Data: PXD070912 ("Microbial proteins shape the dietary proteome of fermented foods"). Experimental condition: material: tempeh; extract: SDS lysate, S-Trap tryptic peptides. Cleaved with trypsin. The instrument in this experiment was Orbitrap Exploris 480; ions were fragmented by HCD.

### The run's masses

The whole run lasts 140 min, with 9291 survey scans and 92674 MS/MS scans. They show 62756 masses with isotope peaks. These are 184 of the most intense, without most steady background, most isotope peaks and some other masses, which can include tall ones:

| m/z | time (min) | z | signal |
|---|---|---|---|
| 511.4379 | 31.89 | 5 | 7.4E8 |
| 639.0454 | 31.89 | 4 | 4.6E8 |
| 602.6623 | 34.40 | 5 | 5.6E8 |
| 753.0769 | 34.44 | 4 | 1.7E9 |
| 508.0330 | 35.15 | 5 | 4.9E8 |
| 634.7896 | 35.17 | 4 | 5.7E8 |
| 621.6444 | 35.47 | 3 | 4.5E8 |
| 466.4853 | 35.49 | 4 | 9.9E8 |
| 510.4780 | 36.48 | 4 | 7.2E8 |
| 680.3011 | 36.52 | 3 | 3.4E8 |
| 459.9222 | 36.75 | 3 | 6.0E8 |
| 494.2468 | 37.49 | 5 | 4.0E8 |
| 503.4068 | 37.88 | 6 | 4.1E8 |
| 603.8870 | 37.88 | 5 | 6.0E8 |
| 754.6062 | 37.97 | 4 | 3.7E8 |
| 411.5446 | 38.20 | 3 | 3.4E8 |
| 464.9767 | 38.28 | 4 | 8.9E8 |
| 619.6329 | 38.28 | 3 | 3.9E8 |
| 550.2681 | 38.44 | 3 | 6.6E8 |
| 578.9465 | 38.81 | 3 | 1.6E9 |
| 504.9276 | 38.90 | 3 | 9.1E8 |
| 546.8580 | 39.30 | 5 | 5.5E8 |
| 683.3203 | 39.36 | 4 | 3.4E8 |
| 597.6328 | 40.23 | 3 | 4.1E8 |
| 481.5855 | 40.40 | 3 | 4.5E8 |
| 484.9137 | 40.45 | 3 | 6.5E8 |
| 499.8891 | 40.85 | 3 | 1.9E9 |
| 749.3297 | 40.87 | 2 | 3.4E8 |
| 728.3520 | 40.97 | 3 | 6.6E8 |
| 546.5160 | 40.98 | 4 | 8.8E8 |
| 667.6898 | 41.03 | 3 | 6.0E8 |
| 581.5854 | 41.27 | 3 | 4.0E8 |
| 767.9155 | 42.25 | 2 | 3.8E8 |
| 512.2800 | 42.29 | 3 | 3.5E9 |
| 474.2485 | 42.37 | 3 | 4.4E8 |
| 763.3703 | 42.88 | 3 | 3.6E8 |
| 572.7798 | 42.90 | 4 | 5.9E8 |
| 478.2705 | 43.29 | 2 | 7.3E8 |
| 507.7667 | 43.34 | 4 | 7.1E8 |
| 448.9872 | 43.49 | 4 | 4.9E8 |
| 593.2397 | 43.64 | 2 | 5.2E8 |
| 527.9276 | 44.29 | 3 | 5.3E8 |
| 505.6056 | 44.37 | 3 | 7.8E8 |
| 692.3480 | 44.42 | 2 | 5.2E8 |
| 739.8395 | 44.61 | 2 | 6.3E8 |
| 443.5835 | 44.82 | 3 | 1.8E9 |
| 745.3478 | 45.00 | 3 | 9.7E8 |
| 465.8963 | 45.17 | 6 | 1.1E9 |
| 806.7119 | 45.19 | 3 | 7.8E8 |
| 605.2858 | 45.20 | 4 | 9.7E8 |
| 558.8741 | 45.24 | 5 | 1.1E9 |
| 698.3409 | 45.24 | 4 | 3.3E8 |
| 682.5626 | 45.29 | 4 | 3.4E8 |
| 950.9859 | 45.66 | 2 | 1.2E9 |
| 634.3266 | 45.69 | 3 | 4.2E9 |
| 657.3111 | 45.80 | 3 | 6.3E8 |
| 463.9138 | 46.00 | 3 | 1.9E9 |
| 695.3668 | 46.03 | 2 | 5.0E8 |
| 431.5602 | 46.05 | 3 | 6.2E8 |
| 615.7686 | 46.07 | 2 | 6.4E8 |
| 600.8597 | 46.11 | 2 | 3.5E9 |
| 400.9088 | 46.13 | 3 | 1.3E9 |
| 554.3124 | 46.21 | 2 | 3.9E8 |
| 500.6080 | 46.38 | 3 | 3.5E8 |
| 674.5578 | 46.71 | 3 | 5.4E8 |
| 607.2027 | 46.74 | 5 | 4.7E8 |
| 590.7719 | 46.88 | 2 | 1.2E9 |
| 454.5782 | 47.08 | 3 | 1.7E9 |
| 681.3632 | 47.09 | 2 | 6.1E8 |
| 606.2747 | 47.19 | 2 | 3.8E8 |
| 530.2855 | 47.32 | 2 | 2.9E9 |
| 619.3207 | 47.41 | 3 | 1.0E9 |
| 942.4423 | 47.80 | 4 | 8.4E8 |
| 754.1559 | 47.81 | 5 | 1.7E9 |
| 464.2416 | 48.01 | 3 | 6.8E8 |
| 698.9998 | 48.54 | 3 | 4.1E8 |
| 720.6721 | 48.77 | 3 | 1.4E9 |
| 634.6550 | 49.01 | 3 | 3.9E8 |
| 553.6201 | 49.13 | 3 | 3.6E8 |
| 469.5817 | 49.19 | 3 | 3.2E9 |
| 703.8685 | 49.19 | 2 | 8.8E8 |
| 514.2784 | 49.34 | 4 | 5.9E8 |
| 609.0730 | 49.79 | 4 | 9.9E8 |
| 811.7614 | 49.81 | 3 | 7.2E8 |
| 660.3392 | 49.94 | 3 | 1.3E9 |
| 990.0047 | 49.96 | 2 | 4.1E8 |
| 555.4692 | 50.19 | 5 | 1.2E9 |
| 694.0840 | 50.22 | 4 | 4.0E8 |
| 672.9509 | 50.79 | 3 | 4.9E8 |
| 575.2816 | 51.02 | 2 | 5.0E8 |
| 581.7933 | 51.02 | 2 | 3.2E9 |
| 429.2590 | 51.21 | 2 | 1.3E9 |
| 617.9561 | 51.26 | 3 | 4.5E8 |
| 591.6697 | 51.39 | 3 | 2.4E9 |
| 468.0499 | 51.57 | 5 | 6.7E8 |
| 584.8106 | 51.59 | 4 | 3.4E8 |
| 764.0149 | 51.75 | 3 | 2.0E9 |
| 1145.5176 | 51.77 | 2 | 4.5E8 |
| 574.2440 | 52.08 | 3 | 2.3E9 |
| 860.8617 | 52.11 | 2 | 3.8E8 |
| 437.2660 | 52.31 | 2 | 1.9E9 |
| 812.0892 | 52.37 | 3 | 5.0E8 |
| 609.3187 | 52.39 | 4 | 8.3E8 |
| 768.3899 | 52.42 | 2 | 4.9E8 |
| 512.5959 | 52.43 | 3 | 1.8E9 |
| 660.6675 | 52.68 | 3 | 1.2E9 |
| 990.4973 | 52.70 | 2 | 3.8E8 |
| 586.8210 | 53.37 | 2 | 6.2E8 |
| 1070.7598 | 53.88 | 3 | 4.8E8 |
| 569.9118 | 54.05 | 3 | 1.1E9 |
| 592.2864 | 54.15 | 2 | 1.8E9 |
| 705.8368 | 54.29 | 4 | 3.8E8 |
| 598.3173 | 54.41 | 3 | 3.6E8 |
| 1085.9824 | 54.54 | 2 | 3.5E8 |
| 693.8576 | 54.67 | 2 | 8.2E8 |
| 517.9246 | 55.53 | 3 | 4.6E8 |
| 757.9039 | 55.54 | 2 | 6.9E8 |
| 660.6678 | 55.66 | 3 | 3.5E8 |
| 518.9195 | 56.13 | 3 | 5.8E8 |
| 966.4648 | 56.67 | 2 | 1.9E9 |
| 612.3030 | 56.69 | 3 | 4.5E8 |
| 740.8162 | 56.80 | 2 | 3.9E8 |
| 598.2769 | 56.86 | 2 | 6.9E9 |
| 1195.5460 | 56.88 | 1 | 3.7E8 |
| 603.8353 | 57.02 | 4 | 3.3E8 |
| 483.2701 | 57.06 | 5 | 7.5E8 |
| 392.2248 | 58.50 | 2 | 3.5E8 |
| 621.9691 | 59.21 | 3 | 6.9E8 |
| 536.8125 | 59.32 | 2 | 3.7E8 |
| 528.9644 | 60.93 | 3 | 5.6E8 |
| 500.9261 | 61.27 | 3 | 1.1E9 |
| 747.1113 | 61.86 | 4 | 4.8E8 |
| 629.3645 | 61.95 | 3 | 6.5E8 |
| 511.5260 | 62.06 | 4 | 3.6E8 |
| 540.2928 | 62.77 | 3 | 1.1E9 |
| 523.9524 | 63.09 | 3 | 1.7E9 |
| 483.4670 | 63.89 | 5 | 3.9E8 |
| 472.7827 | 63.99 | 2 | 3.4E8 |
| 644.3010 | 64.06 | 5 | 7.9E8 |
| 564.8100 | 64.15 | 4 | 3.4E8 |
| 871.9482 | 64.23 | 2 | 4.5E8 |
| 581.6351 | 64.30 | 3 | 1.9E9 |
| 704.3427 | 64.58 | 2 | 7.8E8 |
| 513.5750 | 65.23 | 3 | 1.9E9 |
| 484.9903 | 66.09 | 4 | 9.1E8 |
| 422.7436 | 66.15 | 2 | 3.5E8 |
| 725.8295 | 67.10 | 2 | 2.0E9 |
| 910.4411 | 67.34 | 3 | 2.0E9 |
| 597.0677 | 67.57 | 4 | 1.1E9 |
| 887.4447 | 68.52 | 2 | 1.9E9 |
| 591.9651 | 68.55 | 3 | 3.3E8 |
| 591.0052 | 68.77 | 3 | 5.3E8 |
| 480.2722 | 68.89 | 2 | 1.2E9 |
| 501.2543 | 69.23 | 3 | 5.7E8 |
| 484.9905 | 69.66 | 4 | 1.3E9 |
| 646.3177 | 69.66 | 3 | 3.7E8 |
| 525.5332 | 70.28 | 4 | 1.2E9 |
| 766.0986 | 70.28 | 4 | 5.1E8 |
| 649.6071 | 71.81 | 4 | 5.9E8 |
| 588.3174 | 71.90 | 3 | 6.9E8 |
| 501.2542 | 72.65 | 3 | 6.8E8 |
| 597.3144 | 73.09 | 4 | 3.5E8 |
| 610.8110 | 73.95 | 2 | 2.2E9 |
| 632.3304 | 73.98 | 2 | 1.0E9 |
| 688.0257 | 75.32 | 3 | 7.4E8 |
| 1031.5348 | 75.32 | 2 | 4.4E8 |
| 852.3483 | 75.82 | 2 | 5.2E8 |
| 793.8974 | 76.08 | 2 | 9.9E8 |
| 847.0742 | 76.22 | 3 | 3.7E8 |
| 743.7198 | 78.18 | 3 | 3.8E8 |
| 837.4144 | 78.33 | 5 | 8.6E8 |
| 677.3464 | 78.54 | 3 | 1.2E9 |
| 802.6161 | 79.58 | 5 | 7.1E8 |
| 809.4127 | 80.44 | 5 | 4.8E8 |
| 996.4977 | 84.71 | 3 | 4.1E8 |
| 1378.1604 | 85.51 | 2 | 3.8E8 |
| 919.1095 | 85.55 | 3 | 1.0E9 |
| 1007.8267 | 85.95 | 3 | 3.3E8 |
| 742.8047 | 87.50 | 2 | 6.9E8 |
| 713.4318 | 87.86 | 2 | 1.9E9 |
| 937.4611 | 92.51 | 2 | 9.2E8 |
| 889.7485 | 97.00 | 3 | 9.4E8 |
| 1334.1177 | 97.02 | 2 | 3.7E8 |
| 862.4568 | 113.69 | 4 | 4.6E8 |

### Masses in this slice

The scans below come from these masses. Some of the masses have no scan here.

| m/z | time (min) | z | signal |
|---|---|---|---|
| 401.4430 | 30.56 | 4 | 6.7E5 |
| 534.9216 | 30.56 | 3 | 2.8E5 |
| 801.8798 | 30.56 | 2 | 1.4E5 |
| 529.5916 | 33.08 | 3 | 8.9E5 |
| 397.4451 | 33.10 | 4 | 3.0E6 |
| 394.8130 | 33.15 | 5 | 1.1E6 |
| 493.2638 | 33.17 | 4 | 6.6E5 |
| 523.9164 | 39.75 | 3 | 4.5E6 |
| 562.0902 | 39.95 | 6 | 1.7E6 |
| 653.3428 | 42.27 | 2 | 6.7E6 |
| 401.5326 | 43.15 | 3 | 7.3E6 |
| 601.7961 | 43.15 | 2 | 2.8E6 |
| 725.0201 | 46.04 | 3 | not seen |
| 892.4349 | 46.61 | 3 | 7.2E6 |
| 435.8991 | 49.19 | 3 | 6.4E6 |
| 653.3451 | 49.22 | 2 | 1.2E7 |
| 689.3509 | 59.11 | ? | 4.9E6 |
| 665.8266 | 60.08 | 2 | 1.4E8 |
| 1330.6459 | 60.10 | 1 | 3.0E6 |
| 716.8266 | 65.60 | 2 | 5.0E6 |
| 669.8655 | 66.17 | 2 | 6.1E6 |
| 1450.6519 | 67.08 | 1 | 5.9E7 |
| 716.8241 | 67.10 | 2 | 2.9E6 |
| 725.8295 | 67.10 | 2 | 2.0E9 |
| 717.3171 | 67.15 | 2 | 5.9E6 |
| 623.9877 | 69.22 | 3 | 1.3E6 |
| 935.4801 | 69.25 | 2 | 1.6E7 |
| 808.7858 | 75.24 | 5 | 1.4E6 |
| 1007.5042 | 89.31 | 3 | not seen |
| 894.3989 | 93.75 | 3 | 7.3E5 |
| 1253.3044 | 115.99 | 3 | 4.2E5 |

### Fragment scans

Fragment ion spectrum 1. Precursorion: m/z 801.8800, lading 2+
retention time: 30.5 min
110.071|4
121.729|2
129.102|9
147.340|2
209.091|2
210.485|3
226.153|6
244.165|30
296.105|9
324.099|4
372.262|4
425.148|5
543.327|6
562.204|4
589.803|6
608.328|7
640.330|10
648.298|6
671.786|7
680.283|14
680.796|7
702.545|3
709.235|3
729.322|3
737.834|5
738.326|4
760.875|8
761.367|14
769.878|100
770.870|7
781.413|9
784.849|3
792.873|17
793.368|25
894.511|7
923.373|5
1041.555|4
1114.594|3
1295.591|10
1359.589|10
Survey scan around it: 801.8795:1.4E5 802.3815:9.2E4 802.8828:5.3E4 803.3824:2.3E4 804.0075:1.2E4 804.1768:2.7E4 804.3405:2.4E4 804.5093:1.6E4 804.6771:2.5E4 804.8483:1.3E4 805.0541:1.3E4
Call: C[Carbamidomethyl]YTHM[Oxidation]ITHGNKPK - 0.99
Fragment ions: precursor-CH4SO²⁺ (769.88), y2 (244.17), precursor-NH3²⁺ (793.37), precursor-H2O²⁺ (792.87), y11²⁺ (640.33), b11-CH4SO (1295.59), b11 (1359.59), y1-H2O (129.10), a2 (296.11), b11-NH3²⁺ (671.79), y8 (894.51), y11-CH4SO²⁺ (608.33), y10²⁺ (589.80), y2-H2O (226.15), y5 (543.33), b3 (425.15), b7 (923.37), b4 (562.20), b2 (324.10), y9 (1041.56), H immonium (110.07), y3 (372.26), b5 (709.24)

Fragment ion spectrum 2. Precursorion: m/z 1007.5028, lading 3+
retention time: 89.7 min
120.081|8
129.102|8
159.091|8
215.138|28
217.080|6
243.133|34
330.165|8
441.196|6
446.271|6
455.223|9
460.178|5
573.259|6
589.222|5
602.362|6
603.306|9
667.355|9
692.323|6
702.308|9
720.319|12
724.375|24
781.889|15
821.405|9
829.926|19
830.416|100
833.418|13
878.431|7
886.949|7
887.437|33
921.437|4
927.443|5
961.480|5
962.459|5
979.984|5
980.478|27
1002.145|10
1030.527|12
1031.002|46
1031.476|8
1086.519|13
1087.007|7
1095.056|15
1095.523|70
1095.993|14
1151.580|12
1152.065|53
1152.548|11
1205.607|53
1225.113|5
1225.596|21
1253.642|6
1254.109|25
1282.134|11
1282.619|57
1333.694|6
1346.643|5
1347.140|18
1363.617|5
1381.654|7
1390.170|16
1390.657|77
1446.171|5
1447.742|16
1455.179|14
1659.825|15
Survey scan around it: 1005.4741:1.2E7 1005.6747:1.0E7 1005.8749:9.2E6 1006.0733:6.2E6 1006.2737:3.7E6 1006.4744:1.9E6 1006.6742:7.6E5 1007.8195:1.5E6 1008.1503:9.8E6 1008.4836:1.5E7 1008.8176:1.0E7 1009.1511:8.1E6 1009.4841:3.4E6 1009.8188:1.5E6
Call: no reliable match

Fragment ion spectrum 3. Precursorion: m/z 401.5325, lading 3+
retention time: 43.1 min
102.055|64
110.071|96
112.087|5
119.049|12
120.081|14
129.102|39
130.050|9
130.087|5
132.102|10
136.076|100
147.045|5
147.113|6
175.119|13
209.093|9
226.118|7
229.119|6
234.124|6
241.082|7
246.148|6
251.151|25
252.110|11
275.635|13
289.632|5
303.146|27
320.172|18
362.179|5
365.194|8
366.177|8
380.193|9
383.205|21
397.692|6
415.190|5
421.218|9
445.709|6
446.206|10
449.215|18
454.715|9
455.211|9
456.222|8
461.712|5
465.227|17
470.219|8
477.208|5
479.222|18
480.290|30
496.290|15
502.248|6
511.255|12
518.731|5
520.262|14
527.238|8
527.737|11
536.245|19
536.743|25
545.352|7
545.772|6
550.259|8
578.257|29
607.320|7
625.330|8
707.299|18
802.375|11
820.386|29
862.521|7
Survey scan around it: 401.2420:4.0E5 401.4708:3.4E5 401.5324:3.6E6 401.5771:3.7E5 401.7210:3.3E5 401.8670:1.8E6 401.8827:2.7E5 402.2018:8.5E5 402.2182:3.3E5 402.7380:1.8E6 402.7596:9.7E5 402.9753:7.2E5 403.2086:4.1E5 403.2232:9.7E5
Call: YREEELHNL - 0.99
Fragment ions: Y immonium (136.08), H immonium (110.07), E immonium (102.06), b6 (820.39), b4 (578.26), b2-NH3 (303.15), int LH (251.15), b8²⁺ isotope (536.74), y3 (383.21), b8²⁺ (536.25), b3 (449.22), b5 (707.30), b2 (320.17), b7²⁺ (479.22), y4 (496.29), y8²⁺ (520.26), y8-H2O²⁺ (511.26), b8-NH3²⁺ (527.74), b6-H2O (802.38), int HN (252.11), y1 (132.10), a3 (421.22), int ELH (380.19), b7-H2O²⁺ (470.22), a4 (550.26), y5 (625.33), y3-H2O (365.19), b8-H2O²⁺ (527.24), y3-NH3 (366.18), y5-H2O (607.32), y2 (246.15), y2-NH3 (229.12), R-NH3 immonium (112.09), b4²⁺ (289.63)

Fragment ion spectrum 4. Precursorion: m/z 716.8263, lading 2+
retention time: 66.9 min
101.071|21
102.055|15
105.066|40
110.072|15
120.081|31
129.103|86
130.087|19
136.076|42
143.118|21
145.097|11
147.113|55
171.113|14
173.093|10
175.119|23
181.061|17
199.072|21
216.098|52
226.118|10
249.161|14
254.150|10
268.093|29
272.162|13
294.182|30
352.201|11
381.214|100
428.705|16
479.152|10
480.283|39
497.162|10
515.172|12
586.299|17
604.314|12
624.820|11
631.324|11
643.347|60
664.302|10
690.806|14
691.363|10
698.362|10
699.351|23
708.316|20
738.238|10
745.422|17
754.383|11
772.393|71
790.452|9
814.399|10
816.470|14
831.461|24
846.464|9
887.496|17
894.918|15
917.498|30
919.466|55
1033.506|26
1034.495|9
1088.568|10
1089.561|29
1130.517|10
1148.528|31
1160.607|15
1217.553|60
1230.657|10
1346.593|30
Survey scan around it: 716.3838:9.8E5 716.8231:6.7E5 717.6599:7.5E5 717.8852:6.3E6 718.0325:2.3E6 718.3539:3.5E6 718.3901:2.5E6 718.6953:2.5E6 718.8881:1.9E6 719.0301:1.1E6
Call: SQS[Dehydrated]DNFEYVSFK - 0.85; alternatively SQSD[Dehydrated]NFEYVSFK - 0.05
Fragment ions, taking the likeliest candidate: y3 (381.21), y1-H2O (129.10), y6 (772.39), y5 (643.35), y10 (1217.55), y7 (919.47), y1 (147.11), b2 (216.10), Y immonium (136.08), y4 (480.28), F immonium (120.08), y9 (1148.53), y2 (294.18), b3-NH3 (268.09), y8 (1033.51), b2-NH3 (199.07), Q immonium (101.07), precursor-NH3²⁺ (708.32), y1-NH3 (130.09), E immonium (102.06), y6-H2O (754.38), y9-H2O (1130.52), b5-NH3 (497.16), y11-H2O²⁺ (664.30)

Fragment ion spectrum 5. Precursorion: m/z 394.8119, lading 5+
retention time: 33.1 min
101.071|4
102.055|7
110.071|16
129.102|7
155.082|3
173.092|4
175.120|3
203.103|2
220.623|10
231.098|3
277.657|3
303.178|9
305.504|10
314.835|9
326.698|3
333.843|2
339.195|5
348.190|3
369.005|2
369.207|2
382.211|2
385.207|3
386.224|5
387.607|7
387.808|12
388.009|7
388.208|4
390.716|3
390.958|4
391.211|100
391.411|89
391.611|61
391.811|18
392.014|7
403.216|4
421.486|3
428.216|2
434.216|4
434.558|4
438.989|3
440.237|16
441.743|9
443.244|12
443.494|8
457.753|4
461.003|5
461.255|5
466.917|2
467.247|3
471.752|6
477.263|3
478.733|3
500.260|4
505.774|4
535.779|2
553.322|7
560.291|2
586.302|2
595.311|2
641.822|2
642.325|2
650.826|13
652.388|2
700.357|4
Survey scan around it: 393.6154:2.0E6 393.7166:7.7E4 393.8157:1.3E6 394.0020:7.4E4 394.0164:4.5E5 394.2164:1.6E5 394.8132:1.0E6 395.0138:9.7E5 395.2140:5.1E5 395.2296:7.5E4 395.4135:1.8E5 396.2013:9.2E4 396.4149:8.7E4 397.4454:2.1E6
Call: EASKRPPGHGATEVLHQR - 0.99
Fragment ions: precursor-H2O⁵⁺ (391.21), precursor-NH3⁵⁺ (391.41), precursor-NH3⁵⁺ isotope (391.61), precursor-NH3⁵⁺ 2nd isotope (391.81), H immonium (110.07), y3 (440.24), b13-H2O²⁺ (650.83), y3²⁺ (220.62), y7²⁺ (441.74), y2 (303.18), y4 (553.32), a1 (102.06), precursor-NH3⁵⁺ 3rd isotope (392.01), b9-H2O²⁺ (471.75), b8-H2O²⁺ (403.22), a2 (173.09), b14-H2O²⁺ (700.36), y12³⁺ (434.56), y9²⁺ (505.77), Q immonium (101.07), b10-H2O²⁺ (500.26), int PG (155.08), y13³⁺ isotope (467.25), y8²⁺ (477.26), y1 (175.12), b5-H2O²⁺ (277.66), int TE (231.10), y5²⁺ (326.70), y5 (652.39), y17⁵⁺ (369.01), b12-H2O²⁺ (586.30), y6-H2O²⁺ (382.21), y13³⁺ (466.92), b11-H2O²⁺ (535.78), b12²⁺ (595.31), y17⁵⁺ isotope (369.21), int TE-CO (203.10)

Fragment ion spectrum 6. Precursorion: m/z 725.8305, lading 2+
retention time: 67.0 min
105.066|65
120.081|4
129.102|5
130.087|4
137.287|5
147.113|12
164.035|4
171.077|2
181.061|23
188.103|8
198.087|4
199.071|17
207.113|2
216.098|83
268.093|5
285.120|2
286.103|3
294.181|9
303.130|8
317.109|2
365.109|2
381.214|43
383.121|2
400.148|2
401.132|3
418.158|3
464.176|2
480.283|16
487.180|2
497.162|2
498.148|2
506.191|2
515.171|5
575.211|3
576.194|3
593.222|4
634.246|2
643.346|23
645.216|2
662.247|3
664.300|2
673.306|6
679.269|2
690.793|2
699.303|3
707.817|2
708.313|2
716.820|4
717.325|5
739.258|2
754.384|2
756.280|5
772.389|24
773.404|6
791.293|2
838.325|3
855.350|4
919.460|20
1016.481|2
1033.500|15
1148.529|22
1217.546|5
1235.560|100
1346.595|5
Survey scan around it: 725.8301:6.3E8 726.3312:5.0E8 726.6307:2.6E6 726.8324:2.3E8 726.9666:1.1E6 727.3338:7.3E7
Relative to scan 4, the neutral mass is about 18.01 Da heavier. Shared peaks include that scan's y2, y3, y4, y5, y6, y7, y8 and y9. Moved by the same mass: scan 4's y10 to 1235.56.
Call: SQSDNFEYVSFK - 0.99
Fragment ions: y10 (1235.56), b2 (216.10), y3 (381.21), y6 (772.39), y5 (643.35), y9 (1148.53), y7 (919.46), b2-NH3 (199.07), y4 (480.28), y8 (1033.50), y1 (147.11), y2 (294.18), a2 (188.10), b3 (303.13), y11-H2O²⁺ (673.31), precursor-H2O²⁺ isotope (717.33), y10-H2O (1217.55), y11-NH3 (1346.60), b5-NH3 (515.17), y1-H2O (129.10), b2-H2O (198.09), F immonium (120.08), y1-NH3 (130.09), precursor-H2O²⁺ (716.82), b4 (418.16), b6-NH3 (662.25), b4-NH3 (401.13), b3-NH3 (286.10), b4-H2O (400.15), int SDN (317.11), b7-NH3 (791.29), b6 (679.27), int SDNF (464.18), y8-NH3 (1016.48), y6-H2O (754.38), int DNFE (506.19), b3-H2O (285.12)

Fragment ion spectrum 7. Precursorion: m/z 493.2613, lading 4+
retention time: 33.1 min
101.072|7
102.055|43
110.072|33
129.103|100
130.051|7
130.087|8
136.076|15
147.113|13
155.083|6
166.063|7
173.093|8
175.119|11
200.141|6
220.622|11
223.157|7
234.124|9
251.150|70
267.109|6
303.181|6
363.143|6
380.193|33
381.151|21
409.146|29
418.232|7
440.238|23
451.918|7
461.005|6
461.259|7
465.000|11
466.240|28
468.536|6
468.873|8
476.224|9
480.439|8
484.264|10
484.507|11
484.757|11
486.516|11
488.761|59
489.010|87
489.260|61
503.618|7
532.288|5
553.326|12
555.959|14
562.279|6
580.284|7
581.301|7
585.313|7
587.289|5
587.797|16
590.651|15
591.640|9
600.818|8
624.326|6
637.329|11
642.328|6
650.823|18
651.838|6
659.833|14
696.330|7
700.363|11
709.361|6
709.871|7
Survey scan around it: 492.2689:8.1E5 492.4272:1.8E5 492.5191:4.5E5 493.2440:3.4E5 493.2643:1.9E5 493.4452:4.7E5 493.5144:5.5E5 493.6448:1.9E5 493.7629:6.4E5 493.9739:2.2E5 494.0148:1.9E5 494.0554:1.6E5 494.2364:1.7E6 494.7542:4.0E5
The same neutral mass as scan 5, in a different charge state and at about the same time. Recurring here: scan 5's y1, y2, y3, y3²⁺ and y4.
Call: EASKRPPGHGATEVLHQR - 0.60
Fragment ions: precursor-NH3⁴⁺ (489.01), precursor-NH3⁴⁺ isotope (489.26), precursor-H2O⁴⁺ (488.76), a1 (102.06), H immonium (110.07), y3 (440.24), b13-H2O²⁺ (650.82), y16³⁺ (590.65), b13²⁺ (659.83), y4 (553.33), y1 (175.12), y3²⁺ (220.62), b14-H2O²⁺ (700.36), a2 (173.09), Q immonium (101.07), y17⁴⁺ isotope (461.26), b14²⁺ (709.36), y17⁴⁺ (461.01), y2 (303.18), y12-H2O²⁺ (642.33)

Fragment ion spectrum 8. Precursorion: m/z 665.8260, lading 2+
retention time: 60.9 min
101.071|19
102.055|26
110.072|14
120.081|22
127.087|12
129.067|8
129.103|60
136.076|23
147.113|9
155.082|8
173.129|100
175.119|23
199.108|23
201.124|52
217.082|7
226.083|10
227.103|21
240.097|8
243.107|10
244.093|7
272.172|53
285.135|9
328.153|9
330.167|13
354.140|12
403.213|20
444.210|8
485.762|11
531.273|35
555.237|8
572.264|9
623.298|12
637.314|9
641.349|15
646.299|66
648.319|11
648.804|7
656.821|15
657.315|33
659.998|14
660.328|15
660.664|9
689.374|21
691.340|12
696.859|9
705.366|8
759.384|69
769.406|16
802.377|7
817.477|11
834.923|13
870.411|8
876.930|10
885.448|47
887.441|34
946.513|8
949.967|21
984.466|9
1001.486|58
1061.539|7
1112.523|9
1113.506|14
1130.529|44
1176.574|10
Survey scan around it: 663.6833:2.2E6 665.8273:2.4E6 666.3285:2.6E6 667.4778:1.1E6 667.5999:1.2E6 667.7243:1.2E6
Call: GPDDEKSWLQR - 0.90
Fragment ions: y8²⁺ (531.27), precursor-NH3²⁺ (657.32), E immonium (102.06), y1 (175.12), y5 (689.37), Q immonium (101.07), precursor-H2O²⁺ (656.82), a2 (127.09), y6 (817.48), y9 (1176.57), y10²⁺ (637.31), y7 (946.51), b2 (155.08), y8 (1061.54)

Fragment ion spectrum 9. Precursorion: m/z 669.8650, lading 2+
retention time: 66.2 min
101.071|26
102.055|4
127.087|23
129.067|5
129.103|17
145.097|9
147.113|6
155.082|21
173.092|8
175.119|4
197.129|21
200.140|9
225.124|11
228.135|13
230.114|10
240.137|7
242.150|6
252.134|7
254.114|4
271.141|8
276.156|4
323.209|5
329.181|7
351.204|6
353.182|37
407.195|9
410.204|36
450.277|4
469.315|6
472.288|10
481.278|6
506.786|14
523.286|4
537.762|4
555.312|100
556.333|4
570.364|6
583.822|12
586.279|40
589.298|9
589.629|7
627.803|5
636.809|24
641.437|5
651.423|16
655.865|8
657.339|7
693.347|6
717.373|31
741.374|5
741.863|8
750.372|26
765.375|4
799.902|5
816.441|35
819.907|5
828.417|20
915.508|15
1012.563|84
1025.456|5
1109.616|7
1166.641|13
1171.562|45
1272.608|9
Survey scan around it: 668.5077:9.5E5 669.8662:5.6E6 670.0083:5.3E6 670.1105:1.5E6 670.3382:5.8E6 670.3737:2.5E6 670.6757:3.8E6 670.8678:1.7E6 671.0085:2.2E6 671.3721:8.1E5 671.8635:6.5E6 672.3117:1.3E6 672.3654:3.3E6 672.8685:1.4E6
Call: TAGPPVVMNPISR - 0.99
Fragment ions: y10²⁺ (555.31), y9 (1012.56), y7 (816.44), y6 (717.37), int AG-CO (101.07), int PV (197.13), b2-H2O (155.08), y8 (915.51), y9²⁺ (506.79), y11 (1166.64), y11²⁺ (583.82), b3 (230.11), y4 (472.29), a2 (145.10), b2 (173.09), y10 (1109.62), int GPP (252.13), int GPPV (351.20), int AG (129.07), y1 (175.12), b6 (523.29)

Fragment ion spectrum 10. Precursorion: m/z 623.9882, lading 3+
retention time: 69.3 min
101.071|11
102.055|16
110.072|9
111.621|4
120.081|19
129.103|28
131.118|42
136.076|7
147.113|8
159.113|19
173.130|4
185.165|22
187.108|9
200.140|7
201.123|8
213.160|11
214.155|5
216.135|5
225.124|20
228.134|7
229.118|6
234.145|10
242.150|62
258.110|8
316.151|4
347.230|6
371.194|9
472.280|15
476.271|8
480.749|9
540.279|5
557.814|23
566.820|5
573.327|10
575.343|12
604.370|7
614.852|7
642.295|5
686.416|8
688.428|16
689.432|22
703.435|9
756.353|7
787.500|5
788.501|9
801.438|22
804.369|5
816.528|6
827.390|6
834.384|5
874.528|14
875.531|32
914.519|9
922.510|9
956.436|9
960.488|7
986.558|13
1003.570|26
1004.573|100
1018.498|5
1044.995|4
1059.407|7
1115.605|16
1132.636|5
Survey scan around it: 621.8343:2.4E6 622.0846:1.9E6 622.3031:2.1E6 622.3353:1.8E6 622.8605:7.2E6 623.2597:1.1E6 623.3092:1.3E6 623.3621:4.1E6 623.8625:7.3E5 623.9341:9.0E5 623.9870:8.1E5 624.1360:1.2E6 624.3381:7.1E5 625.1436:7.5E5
Call: VTDPTGAGGAEIDITPVEK - 0.99
Fragment ions: y1-H2O (129.10), y10²⁺ (557.81), y7 (801.44), E immonium (102.06), y4 (472.28), y5 (573.33), y8 (914.52), b11 (956.44), b2 (201.12), y6 (686.42), y1 (147.11), b9 (756.35), b10 (827.39), b3 (316.15), a2 (173.13)
Apparently also in the isolation window: LQESVIVEISK/2 at m/z 622.86, with y2 (234.15), b2 (242.15), y3 (347.23), b3 (371.19), y4 (476.27), y5 (575.34), y6 (688.43), y7 (787.50), y8 (874.53), y9 (1003.57)

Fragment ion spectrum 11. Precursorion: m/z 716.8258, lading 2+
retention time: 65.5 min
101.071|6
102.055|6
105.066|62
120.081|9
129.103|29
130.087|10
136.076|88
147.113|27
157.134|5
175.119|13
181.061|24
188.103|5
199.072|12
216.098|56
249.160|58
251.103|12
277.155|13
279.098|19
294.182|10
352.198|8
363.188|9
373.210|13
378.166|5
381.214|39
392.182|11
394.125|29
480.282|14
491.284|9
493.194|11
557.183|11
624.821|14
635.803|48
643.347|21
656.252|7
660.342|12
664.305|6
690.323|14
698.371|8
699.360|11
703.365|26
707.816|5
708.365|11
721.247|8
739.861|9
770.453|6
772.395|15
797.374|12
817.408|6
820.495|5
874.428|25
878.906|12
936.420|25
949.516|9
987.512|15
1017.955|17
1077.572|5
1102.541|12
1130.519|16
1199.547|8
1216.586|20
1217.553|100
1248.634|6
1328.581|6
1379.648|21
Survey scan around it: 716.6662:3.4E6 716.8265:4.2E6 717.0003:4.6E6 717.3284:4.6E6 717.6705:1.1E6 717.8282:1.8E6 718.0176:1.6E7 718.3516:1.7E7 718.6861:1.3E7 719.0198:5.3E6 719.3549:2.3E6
Same precursor as scan 4. A modification may sit on another residue here, which would move the fragments between the two sites. Shared peaks include that scan's b2, y1, y2, y3, y4, y5, y6 and y10.
Call: SQSD[Dehydrated]NFEYVSFK - 0.75; alternatively SQS[Dehydrated]DNFEYVSFK - 0.05
Fragment ions, taking the likeliest candidate: y10 (1217.55), Y immonium (136.08), b2 (216.10), y3 (381.21), y1-H2O (129.10), y1 (147.11), y5 (643.35), y9 (1130.52), y6 (772.40), y4 (480.28), y2-NH3 (277.16), b2-NH3 (199.07), int EYV (392.18), y2 (294.18), y1-NH3 (130.09), F immonium (120.08), y10-H2O (1199.55), Q immonium (101.07), y11-H2O²⁺ (664.31), y11-NH3 (1328.58), E immonium (102.06), a2 (188.10), precursor-H2O²⁺ (707.82)

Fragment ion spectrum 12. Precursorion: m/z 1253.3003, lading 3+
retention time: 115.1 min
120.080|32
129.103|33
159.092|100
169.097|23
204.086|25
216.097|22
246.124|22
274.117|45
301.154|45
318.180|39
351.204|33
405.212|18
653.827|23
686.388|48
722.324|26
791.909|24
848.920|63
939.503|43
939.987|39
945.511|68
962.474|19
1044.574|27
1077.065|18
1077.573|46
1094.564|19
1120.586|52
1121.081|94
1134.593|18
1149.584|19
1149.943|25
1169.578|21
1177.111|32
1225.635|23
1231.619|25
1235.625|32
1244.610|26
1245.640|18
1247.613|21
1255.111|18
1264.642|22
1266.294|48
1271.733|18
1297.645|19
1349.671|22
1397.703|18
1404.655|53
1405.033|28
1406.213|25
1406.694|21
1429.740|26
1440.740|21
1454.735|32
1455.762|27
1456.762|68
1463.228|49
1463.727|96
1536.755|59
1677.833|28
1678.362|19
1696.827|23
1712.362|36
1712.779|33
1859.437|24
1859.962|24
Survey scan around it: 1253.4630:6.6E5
Call: LRHNIGQTSSPDIYNPQAGSVTTATSLDFPALSWL - 0.90
Fragment ions: W immonium (159.09), b28²⁺ isotope (1463.73), b15²⁺ (848.92), b29²⁺ (1536.76), b28²⁺ (1463.23), y6 (686.39), y2 (318.18), b33-NH3²⁺ (1712.36), F immonium (120.08), b28-NH3²⁺ (1454.74), y11-H2O (1231.62), b14²⁺ (791.91), b12²⁺ (653.83), b15 (1696.83), int AGS (216.10), precursor-NH3³⁺ (1247.61), b10 (1094.56), y3 (405.21), b24²⁺ (1255.11)

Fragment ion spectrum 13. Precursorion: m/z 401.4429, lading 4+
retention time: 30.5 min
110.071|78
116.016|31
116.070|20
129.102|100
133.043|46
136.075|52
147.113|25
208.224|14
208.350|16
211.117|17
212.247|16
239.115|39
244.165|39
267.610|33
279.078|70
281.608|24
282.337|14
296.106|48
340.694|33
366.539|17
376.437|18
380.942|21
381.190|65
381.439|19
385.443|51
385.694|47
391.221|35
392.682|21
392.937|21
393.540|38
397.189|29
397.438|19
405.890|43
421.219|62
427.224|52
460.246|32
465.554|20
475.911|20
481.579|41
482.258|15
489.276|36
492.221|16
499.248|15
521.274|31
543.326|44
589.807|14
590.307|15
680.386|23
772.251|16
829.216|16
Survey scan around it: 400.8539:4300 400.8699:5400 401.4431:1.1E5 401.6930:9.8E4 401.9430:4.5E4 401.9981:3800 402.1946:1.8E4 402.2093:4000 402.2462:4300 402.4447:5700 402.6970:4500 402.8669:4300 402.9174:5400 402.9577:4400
The same neutral mass as scan 1, in a different charge state and at about the same time. Shared peaks include scan 1's y2, y5 and y10²⁺.
Call: C[Carbamidomethyl]YTHM[Oxidation]ITHGNKPK - 0.99
Fragment ions: y1-H2O (129.10), H immonium (110.07), Y immonium (136.08), y11³⁺ (427.22), precursor-CH4SO⁴⁺ (385.44), a2 (296.11), precursor-CH4SO⁴⁺ isotope (385.69), a1 (133.04), y5 (543.33), y12³⁺ (481.58), y2 (244.17), int TH (239.12), y10³⁺ (393.54), y9-CH4SO²⁺ (489.28), y7²⁺ (391.22), y6²⁺ (340.69), y9²⁺ (521.27), precursor-NH3⁴⁺ (397.19), y1 (147.11), b4²⁺ (281.61), y6 (680.39), precursor-NH3⁴⁺ isotope (397.44), int TH-CO (211.12), y10²⁺ isotope (590.31), y10²⁺ (589.81)

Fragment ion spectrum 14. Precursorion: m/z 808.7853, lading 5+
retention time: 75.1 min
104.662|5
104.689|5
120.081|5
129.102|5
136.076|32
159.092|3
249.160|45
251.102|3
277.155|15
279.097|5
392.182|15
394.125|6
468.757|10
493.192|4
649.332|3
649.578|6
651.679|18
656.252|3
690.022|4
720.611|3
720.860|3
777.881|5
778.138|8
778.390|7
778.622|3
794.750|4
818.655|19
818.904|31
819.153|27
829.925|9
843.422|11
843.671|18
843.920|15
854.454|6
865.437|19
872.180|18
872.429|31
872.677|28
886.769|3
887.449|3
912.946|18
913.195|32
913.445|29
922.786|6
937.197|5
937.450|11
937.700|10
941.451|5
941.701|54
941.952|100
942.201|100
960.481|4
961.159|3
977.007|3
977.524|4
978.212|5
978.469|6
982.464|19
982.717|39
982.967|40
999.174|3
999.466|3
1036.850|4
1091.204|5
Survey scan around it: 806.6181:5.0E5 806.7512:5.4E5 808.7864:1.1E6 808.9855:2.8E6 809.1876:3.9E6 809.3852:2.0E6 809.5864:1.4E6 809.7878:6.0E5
Call: IYDYDVYN[Deamidated]DLGDPDKGENHARPVLGGNDTFPYPRR - 0.10; alternatively IYDYDVYNDLGDPDKGENHARPVLGGN[Deamidated]DTFPYPRR - 0.10; alternatively IYDYDVYNDLGDPDKGEN[Deamidated]HARPVLGGNDTFPYPRR - 0.10; alternatively IYDYDVYNDLGDPDKGENHARPVLGGNDTFPYPRR selected as M+1 - 0.05
Fragment ions, taking the likeliest candidate: a2 (249.16), Y immonium (136.08), y17³⁺ (651.68), b2 (277.16), b3 (392.18), y7²⁺ (468.76), F immonium (120.08), y17²⁺ (977.01)

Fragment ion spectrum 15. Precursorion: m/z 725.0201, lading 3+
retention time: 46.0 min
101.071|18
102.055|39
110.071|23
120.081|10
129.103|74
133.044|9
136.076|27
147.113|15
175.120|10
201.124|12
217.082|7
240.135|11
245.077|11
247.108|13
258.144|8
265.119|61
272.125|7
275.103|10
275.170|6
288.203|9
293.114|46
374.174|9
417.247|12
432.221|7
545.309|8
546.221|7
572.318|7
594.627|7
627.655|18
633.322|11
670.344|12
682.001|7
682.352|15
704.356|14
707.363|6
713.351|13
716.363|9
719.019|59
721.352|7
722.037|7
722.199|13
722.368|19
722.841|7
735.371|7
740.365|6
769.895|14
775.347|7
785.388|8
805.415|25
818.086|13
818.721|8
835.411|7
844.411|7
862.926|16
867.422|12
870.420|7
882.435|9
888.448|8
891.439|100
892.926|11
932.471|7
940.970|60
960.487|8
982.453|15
Call: EYVGDAAQKTKDYATDAAQK - 0.99
Fragment ions: y17²⁺ (891.44), y1-H2O (129.10), a2 (265.12), y18²⁺ (940.97), precursor-H2O³⁺ (719.02), b2 (293.11), a1 (102.06), Y immonium (136.08), y15²⁺ (805.42), y18³⁺ (627.66), Q immonium (101.07), y16²⁺ (862.93), y9 (982.45), y1 (147.11), y7 (704.36), y14²⁺ (769.90), y4 (417.25), y8 (867.42), y12²⁺ (670.34), y6 (633.32), b2-H2O (275.10), y17-H2O²⁺ (882.44), b3-H2O (374.17), y2-NH3 (258.14), y17³⁺ (594.63), b5-H2O (546.22), int TD (217.08), int VGD (272.13), y19³⁺ (682.00), y2 (275.17)

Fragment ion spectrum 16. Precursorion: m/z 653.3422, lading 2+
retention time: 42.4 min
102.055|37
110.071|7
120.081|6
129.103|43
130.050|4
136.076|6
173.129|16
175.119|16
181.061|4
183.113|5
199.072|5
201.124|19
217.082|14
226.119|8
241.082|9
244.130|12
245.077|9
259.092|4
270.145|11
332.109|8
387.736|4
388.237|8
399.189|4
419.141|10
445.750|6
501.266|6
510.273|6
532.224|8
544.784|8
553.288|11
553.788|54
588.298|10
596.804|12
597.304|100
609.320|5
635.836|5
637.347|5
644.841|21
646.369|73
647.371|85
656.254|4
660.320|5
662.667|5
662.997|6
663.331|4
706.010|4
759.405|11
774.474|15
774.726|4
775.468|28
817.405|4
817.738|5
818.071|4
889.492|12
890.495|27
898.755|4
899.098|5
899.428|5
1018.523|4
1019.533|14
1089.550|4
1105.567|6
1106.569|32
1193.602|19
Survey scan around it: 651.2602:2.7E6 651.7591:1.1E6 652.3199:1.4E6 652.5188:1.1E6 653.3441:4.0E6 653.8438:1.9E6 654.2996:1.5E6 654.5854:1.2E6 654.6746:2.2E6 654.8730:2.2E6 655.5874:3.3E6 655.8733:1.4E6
Call: ISSEDKPFNLR - 0.99
Fragment ions: y5 (646.37), E immonium (102.06), b2 (201.12), y1 (175.12), a2 (173.13), y10²⁺ (596.80), y7 (889.49), y9²⁺ (553.29), b3-H2O (270.15), int SSED (419.14), b5 (532.22), int SED (332.11), y9 (1105.57), F immonium (120.08), b2-H2O (183.11), b6 (660.32), y8 (1018.52), b4-H2O (399.19), y6²⁺ (387.74)

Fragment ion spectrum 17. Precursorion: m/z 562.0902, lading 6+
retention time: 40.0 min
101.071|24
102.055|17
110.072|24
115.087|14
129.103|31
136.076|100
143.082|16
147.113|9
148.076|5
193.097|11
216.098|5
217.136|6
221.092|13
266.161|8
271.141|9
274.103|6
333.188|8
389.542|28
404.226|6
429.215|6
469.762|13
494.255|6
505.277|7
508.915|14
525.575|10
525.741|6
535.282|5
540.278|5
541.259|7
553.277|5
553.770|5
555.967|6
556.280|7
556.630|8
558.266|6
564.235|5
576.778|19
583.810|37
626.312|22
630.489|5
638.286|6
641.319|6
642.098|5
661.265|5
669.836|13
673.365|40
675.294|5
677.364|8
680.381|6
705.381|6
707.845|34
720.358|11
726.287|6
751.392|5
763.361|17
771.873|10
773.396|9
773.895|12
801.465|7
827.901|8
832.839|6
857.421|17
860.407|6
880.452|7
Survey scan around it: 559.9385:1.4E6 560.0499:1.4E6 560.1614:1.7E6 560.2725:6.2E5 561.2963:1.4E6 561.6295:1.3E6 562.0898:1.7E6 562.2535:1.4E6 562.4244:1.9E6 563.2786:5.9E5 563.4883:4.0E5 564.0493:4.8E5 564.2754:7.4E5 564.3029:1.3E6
Call: YGPGYHDTDYGHGHGVGGTTGDPMHKPATAGTR - 0.90
Fragment ions: Y immonium (136.08), y7 (673.37), y11²⁺ (583.81), y11³⁺ (389.54), H immonium (110.07), y13²⁺ (669.84), b2 (221.09), y9²⁺ (469.76), a2 (193.10), y14²⁺ (720.36), int GVGG (271.14), y17²⁺ (827.90), int HK (266.16), y3 (333.19), y5 (505.28), y8 (801.47), y4 (404.23), int PMHK (494.26), y12²⁺ (641.32), int TGD (274.10), b6 (675.29), int GGT (216.10), y10²⁺ (535.28)

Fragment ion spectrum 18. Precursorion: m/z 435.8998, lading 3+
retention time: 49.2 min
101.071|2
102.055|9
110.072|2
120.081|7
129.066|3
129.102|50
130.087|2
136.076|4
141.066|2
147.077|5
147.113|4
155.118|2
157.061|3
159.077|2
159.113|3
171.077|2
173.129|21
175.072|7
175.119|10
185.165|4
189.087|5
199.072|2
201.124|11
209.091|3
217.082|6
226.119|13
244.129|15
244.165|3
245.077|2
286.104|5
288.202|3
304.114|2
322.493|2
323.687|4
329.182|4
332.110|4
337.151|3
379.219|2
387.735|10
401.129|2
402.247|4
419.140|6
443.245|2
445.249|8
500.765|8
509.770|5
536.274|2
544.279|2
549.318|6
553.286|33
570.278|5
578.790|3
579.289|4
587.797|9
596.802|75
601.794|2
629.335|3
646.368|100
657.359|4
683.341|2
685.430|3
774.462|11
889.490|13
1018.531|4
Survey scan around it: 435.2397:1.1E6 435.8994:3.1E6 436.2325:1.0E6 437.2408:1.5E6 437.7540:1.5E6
The same neutral mass as scan 16, in a different charge state, but 7 min later. The peaks in common include scan 16's b2, y1, y5, y6²⁺, y7, y8, y9²⁺ and y10²⁺.
Call: ISSEDKPFNLR - 0.99
Fragment ions: y5 (646.37), y10²⁺ (596.80), y9²⁺ (553.29), a2 (173.13), int DK (244.13), y7 (889.49), b2 (201.12), y6 (774.46), y6²⁺ (387.74), y1 (175.12), E immonium (102.06), y10-H2O²⁺ (587.80), y8-H2O²⁺ (500.77), y7²⁺ (445.25), F immonium (120.08), int SS (175.07), y4 (549.32), int SSED (419.14), int SE (217.08), y8²⁺ (509.77), int SE-CO (189.09), int SS-CO (147.08), int SSE-H2O (286.10), y8 (1018.53), y5²⁺ (323.69), int SED (332.11), y3 (402.25), int SS-H2O (157.06), y2 (288.20), y5-NH3 (629.34), int ED (245.08), y9-H2O²⁺ (544.28), int SSE (304.11), y6-NH3²⁺ (379.22), int SE-H2O (199.07)

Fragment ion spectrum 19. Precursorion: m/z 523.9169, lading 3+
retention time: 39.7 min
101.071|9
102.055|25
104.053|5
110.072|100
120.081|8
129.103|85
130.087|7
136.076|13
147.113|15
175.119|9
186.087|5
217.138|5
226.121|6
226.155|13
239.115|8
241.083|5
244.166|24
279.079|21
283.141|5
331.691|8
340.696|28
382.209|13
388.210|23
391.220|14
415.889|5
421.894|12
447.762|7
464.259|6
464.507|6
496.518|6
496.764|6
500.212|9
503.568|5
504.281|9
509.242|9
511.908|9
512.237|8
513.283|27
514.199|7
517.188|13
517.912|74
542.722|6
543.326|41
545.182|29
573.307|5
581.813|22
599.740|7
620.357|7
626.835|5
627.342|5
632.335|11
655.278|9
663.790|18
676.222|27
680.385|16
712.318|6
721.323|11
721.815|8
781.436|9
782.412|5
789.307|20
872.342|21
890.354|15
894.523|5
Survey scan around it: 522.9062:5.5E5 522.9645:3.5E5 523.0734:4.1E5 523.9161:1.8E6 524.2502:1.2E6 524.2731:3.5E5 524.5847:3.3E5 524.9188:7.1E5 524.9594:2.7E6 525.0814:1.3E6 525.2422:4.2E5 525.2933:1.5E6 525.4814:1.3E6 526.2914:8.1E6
Compared with scan 13, this peptide measures about 33.01 Da lighter. The peaks in common include scan 13's y1, y2, y5, y6, y6²⁺ and y7²⁺.
Call: C[Pyro-carbamidomethyl]YTHMITHGNKPK - 0.75
Fragment ions: H immonium (110.07), y1-H2O (129.10), precursor-H2O³⁺ (517.91), y5 (543.33), b4 (545.18), y6²⁺ (340.70), y9²⁺ (513.28), b5 (676.22), y2 (244.17), y10³⁺ (388.21), y10²⁺ (581.81), a2 (279.08), b7-H2O (872.34), b6 (789.31), b11²⁺ (663.79), y6 (680.39), b7 (890.35), y1 (147.11), y7²⁺ (391.22), a4 (517.19), Y immonium (136.08), y2-H2O (226.16), y11³⁺ (421.89), y11²⁺ (632.34), b11-NH3²⁺ (655.28), y7 (781.44), y9-H2O²⁺ (504.28), int TH (239.12), y1-NH3 (130.09), b10²⁺ (599.74), y8²⁺ (447.76), b9²⁺ (542.72), b12²⁺ (712.32), M immonium (104.05), y8 (894.52)

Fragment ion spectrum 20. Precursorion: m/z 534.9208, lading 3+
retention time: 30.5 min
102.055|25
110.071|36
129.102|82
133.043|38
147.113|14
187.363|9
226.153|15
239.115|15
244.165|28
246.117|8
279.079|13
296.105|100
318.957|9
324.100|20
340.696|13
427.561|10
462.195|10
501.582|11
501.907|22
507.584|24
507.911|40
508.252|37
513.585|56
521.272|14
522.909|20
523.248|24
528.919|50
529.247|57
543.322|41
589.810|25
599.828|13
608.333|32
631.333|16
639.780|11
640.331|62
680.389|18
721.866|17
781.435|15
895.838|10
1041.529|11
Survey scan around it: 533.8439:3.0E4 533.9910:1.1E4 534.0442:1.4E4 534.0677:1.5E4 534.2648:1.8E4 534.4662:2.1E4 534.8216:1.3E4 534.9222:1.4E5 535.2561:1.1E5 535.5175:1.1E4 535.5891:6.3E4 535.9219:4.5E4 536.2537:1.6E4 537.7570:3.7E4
The same neutral mass as scan 13, in a different charge state and at about the same time. The peaks in common include scan 13's y1, y2, y5, y6, y6²⁺, y9²⁺ and y10²⁺.
Call: C[Carbamidomethyl]YTHM[Oxidation]ITHGNKPK - 0.99
Fragment ions: a2 (296.11), y1-H2O (129.10), y11²⁺ (640.33), precursor-NH3³⁺ (529.25), precursor-CH4SO³⁺ (513.59), precursor-H2O³⁺ (528.92), y5 (543.32), a1 (133.04), H immonium (110.07), y11-CH4SO²⁺ (608.33), y2 (244.17), y10²⁺ (589.81), b2 (324.10), y6 (680.39), y12²⁺ (721.87), y11-H2O²⁺ (631.33), y7 (781.44), int TH (239.12), y2-H2O (226.15), y9²⁺ (521.27), y1 (147.11), y6²⁺ (340.70), b7²⁺ (462.20)

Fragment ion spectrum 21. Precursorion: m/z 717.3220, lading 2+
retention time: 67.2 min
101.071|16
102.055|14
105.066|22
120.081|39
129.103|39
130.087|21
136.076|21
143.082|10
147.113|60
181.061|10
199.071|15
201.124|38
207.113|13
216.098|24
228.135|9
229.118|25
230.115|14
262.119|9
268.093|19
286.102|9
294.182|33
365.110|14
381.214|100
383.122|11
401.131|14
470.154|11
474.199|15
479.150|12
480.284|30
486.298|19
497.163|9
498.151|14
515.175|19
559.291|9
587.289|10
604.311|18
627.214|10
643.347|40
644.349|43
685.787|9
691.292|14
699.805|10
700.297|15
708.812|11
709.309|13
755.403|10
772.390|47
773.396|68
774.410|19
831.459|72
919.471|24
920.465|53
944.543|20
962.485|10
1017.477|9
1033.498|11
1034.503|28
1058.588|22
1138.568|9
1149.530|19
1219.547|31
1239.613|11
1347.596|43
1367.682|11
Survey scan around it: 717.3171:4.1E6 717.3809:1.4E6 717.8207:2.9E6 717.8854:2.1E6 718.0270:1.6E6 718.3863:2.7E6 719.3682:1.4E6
Call: SQ[Ammonia-loss]SDNFEYVSFK - 0.35
Fragment ions: y3 (381.21), y1 (147.11), y6 (772.39), y5 (643.35), y1-H2O (129.10), F immonium (120.08), y2 (294.18), y4 (480.28), Y immonium (136.08), y1-NH3 (130.09), b5 (515.18), b3-H2O (268.09), b2 (199.07), b4 (401.13), b5-NH3 (498.15), E immonium (102.06), b4-H2O (383.12), y8 (1033.50), b2-H2O (181.06), b3 (286.10), b5-H2O (497.16)

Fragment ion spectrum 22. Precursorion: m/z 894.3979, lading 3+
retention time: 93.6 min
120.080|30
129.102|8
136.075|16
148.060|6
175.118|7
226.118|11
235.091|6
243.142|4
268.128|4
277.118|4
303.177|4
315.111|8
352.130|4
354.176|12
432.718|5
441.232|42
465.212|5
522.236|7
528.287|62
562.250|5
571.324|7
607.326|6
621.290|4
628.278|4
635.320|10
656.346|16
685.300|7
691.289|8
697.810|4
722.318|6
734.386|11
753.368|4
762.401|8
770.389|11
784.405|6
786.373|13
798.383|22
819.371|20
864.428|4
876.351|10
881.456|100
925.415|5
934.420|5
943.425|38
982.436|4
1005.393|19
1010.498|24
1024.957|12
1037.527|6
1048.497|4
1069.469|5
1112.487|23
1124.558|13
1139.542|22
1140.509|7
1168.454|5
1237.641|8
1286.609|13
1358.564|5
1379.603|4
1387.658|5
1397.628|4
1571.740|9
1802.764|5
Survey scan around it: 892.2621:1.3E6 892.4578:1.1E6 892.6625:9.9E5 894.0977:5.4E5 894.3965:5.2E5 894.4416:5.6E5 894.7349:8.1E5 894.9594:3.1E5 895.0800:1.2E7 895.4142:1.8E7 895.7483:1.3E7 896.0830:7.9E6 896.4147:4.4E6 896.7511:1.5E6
Call: NTGNLLGVC[Carbamidomethyl]GMNYFASYPTKEESE - 0.90
Fragment ions: F immonium (120.08), y7 (819.37), Y immonium (136.08), y10 (1140.51), y2 (235.09), y1 (148.06), y6 (722.32), y9 (1069.47), y10-NH3²⁺ (562.25), y8 (982.44)

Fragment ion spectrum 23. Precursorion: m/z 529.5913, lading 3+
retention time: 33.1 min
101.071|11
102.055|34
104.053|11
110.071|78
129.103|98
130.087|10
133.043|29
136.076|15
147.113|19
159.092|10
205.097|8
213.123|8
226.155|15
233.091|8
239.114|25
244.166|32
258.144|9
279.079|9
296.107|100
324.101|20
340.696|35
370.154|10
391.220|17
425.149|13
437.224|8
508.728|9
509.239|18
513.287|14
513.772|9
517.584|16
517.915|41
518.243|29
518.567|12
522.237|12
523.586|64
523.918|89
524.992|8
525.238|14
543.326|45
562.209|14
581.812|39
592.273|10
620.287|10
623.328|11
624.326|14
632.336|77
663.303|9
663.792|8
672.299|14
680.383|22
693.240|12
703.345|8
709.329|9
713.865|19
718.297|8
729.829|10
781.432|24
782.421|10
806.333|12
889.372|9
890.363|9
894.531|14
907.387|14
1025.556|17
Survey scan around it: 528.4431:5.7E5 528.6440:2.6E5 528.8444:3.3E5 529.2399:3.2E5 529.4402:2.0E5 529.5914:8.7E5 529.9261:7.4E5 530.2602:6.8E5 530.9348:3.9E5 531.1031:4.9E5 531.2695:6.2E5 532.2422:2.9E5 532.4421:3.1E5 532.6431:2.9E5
Relative to scan 20, this peptide measures about 15.99 Da lighter. The peaks in common include that scan's b2, y1, y2, y5, y6, y6²⁺ and y7. Shifted by that mass, divided by the ion's charge: that scan's y9²⁺ to 513.29, y10²⁺ to 581.81, y11²⁺ to 632.34, y12²⁺ to 713.87.
Call: C[Carbamidomethyl]YTHMITHGNKPK - 0.99
Fragment ions: a2 (296.11), y1-H2O (129.10), precursor-NH3³⁺ (523.92), H immonium (110.07), y11²⁺ (632.34), precursor-H2O³⁺ (523.59), y5 (543.33), y10²⁺ (581.81), y6²⁺ (340.70), y2 (244.17), a1 (133.04), int TH (239.11), y7 (781.43), y6 (680.38), b2 (324.10), y12²⁺ (713.87), y1 (147.11), y7²⁺ (391.22), y9 (1025.56), y2-H2O (226.16), Y immonium (136.08), b4 (562.21), y9²⁺ (513.29), b11²⁺ (672.30), b7 (907.39), b3 (425.15), b6 (806.33), y11-H2O²⁺ (623.33), M immonium (104.05), y1-NH3 (130.09), int THM (370.15), b7-H2O (889.37), b11-H2O²⁺ (663.30), b11-NH3²⁺ (663.79), int HGNK (437.22)

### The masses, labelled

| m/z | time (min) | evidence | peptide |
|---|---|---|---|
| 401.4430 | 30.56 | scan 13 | C[Carbamidomethyl]YTHM[Oxidation]ITHGNKPK |
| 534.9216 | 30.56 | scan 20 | C[Carbamidomethyl]YTHM[Oxidation]ITHGNKPK |
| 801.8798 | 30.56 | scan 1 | C[Carbamidomethyl]YTHM[Oxidation]ITHGNKPK |
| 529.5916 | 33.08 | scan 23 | C[Carbamidomethyl]YTHMITHGNKPK |
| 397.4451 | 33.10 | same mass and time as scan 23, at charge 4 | C[Carbamidomethyl]YTHMITHGNKPK |
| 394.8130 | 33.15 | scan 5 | EASKRPPGHGATEVLHQR |
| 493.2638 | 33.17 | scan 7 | EASKRPPGHGATEVLHQR (uncertain) |
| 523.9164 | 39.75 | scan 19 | C[Pyro-carbamidomethyl]YTHMITHGNKPK (uncertain) |
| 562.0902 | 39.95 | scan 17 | YGPGYHDTDYGHGHGVGGTTGDPMHKPATAGTR |
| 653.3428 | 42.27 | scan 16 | ISSEDKPFNLR |
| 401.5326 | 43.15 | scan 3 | YREEELHNL |
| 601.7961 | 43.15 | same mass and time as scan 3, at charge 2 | YREEELHNL |
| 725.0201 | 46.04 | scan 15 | EYVGDAAQKTKDYATDAAQK |
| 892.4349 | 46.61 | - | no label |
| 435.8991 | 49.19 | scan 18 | ISSEDKPFNLR |
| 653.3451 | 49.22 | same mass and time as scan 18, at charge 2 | ISSEDKPFNLR |
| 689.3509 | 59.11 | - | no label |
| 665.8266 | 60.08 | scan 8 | GPDDEKSWLQR |
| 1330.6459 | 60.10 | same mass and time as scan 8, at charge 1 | GPDDEKSWLQR |
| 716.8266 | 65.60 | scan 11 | SQSD[Dehydrated]NFEYVSFK (site uncertain) |
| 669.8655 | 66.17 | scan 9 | TAGPPVVMNPISR |
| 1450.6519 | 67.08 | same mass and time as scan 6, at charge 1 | SQSDNFEYVSFK |
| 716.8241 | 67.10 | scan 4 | SQS[Dehydrated]DNFEYVSFK (site uncertain) |
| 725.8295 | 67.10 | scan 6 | SQSDNFEYVSFK |
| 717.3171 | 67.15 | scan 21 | SQ[Ammonia-loss]SDNFEYVSFK (only a guess) |
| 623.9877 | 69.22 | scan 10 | VTDPTGAGGAEIDITPVEK |
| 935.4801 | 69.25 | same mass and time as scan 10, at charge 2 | VTDPTGAGGAEIDITPVEK |
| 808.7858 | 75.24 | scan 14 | IYDYDVYN[Deamidated]DLGDPDKGENHARPVLGGNDTFPYPRR (only a guess) |
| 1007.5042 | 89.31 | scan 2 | no label |
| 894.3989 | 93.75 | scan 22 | NTGNLLGVC[Carbamidomethyl]GMNYFASYPTKEESE |
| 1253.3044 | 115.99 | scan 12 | LRHNIGQTSSPDIYNPQAGSVTTATSLDFPALSWL |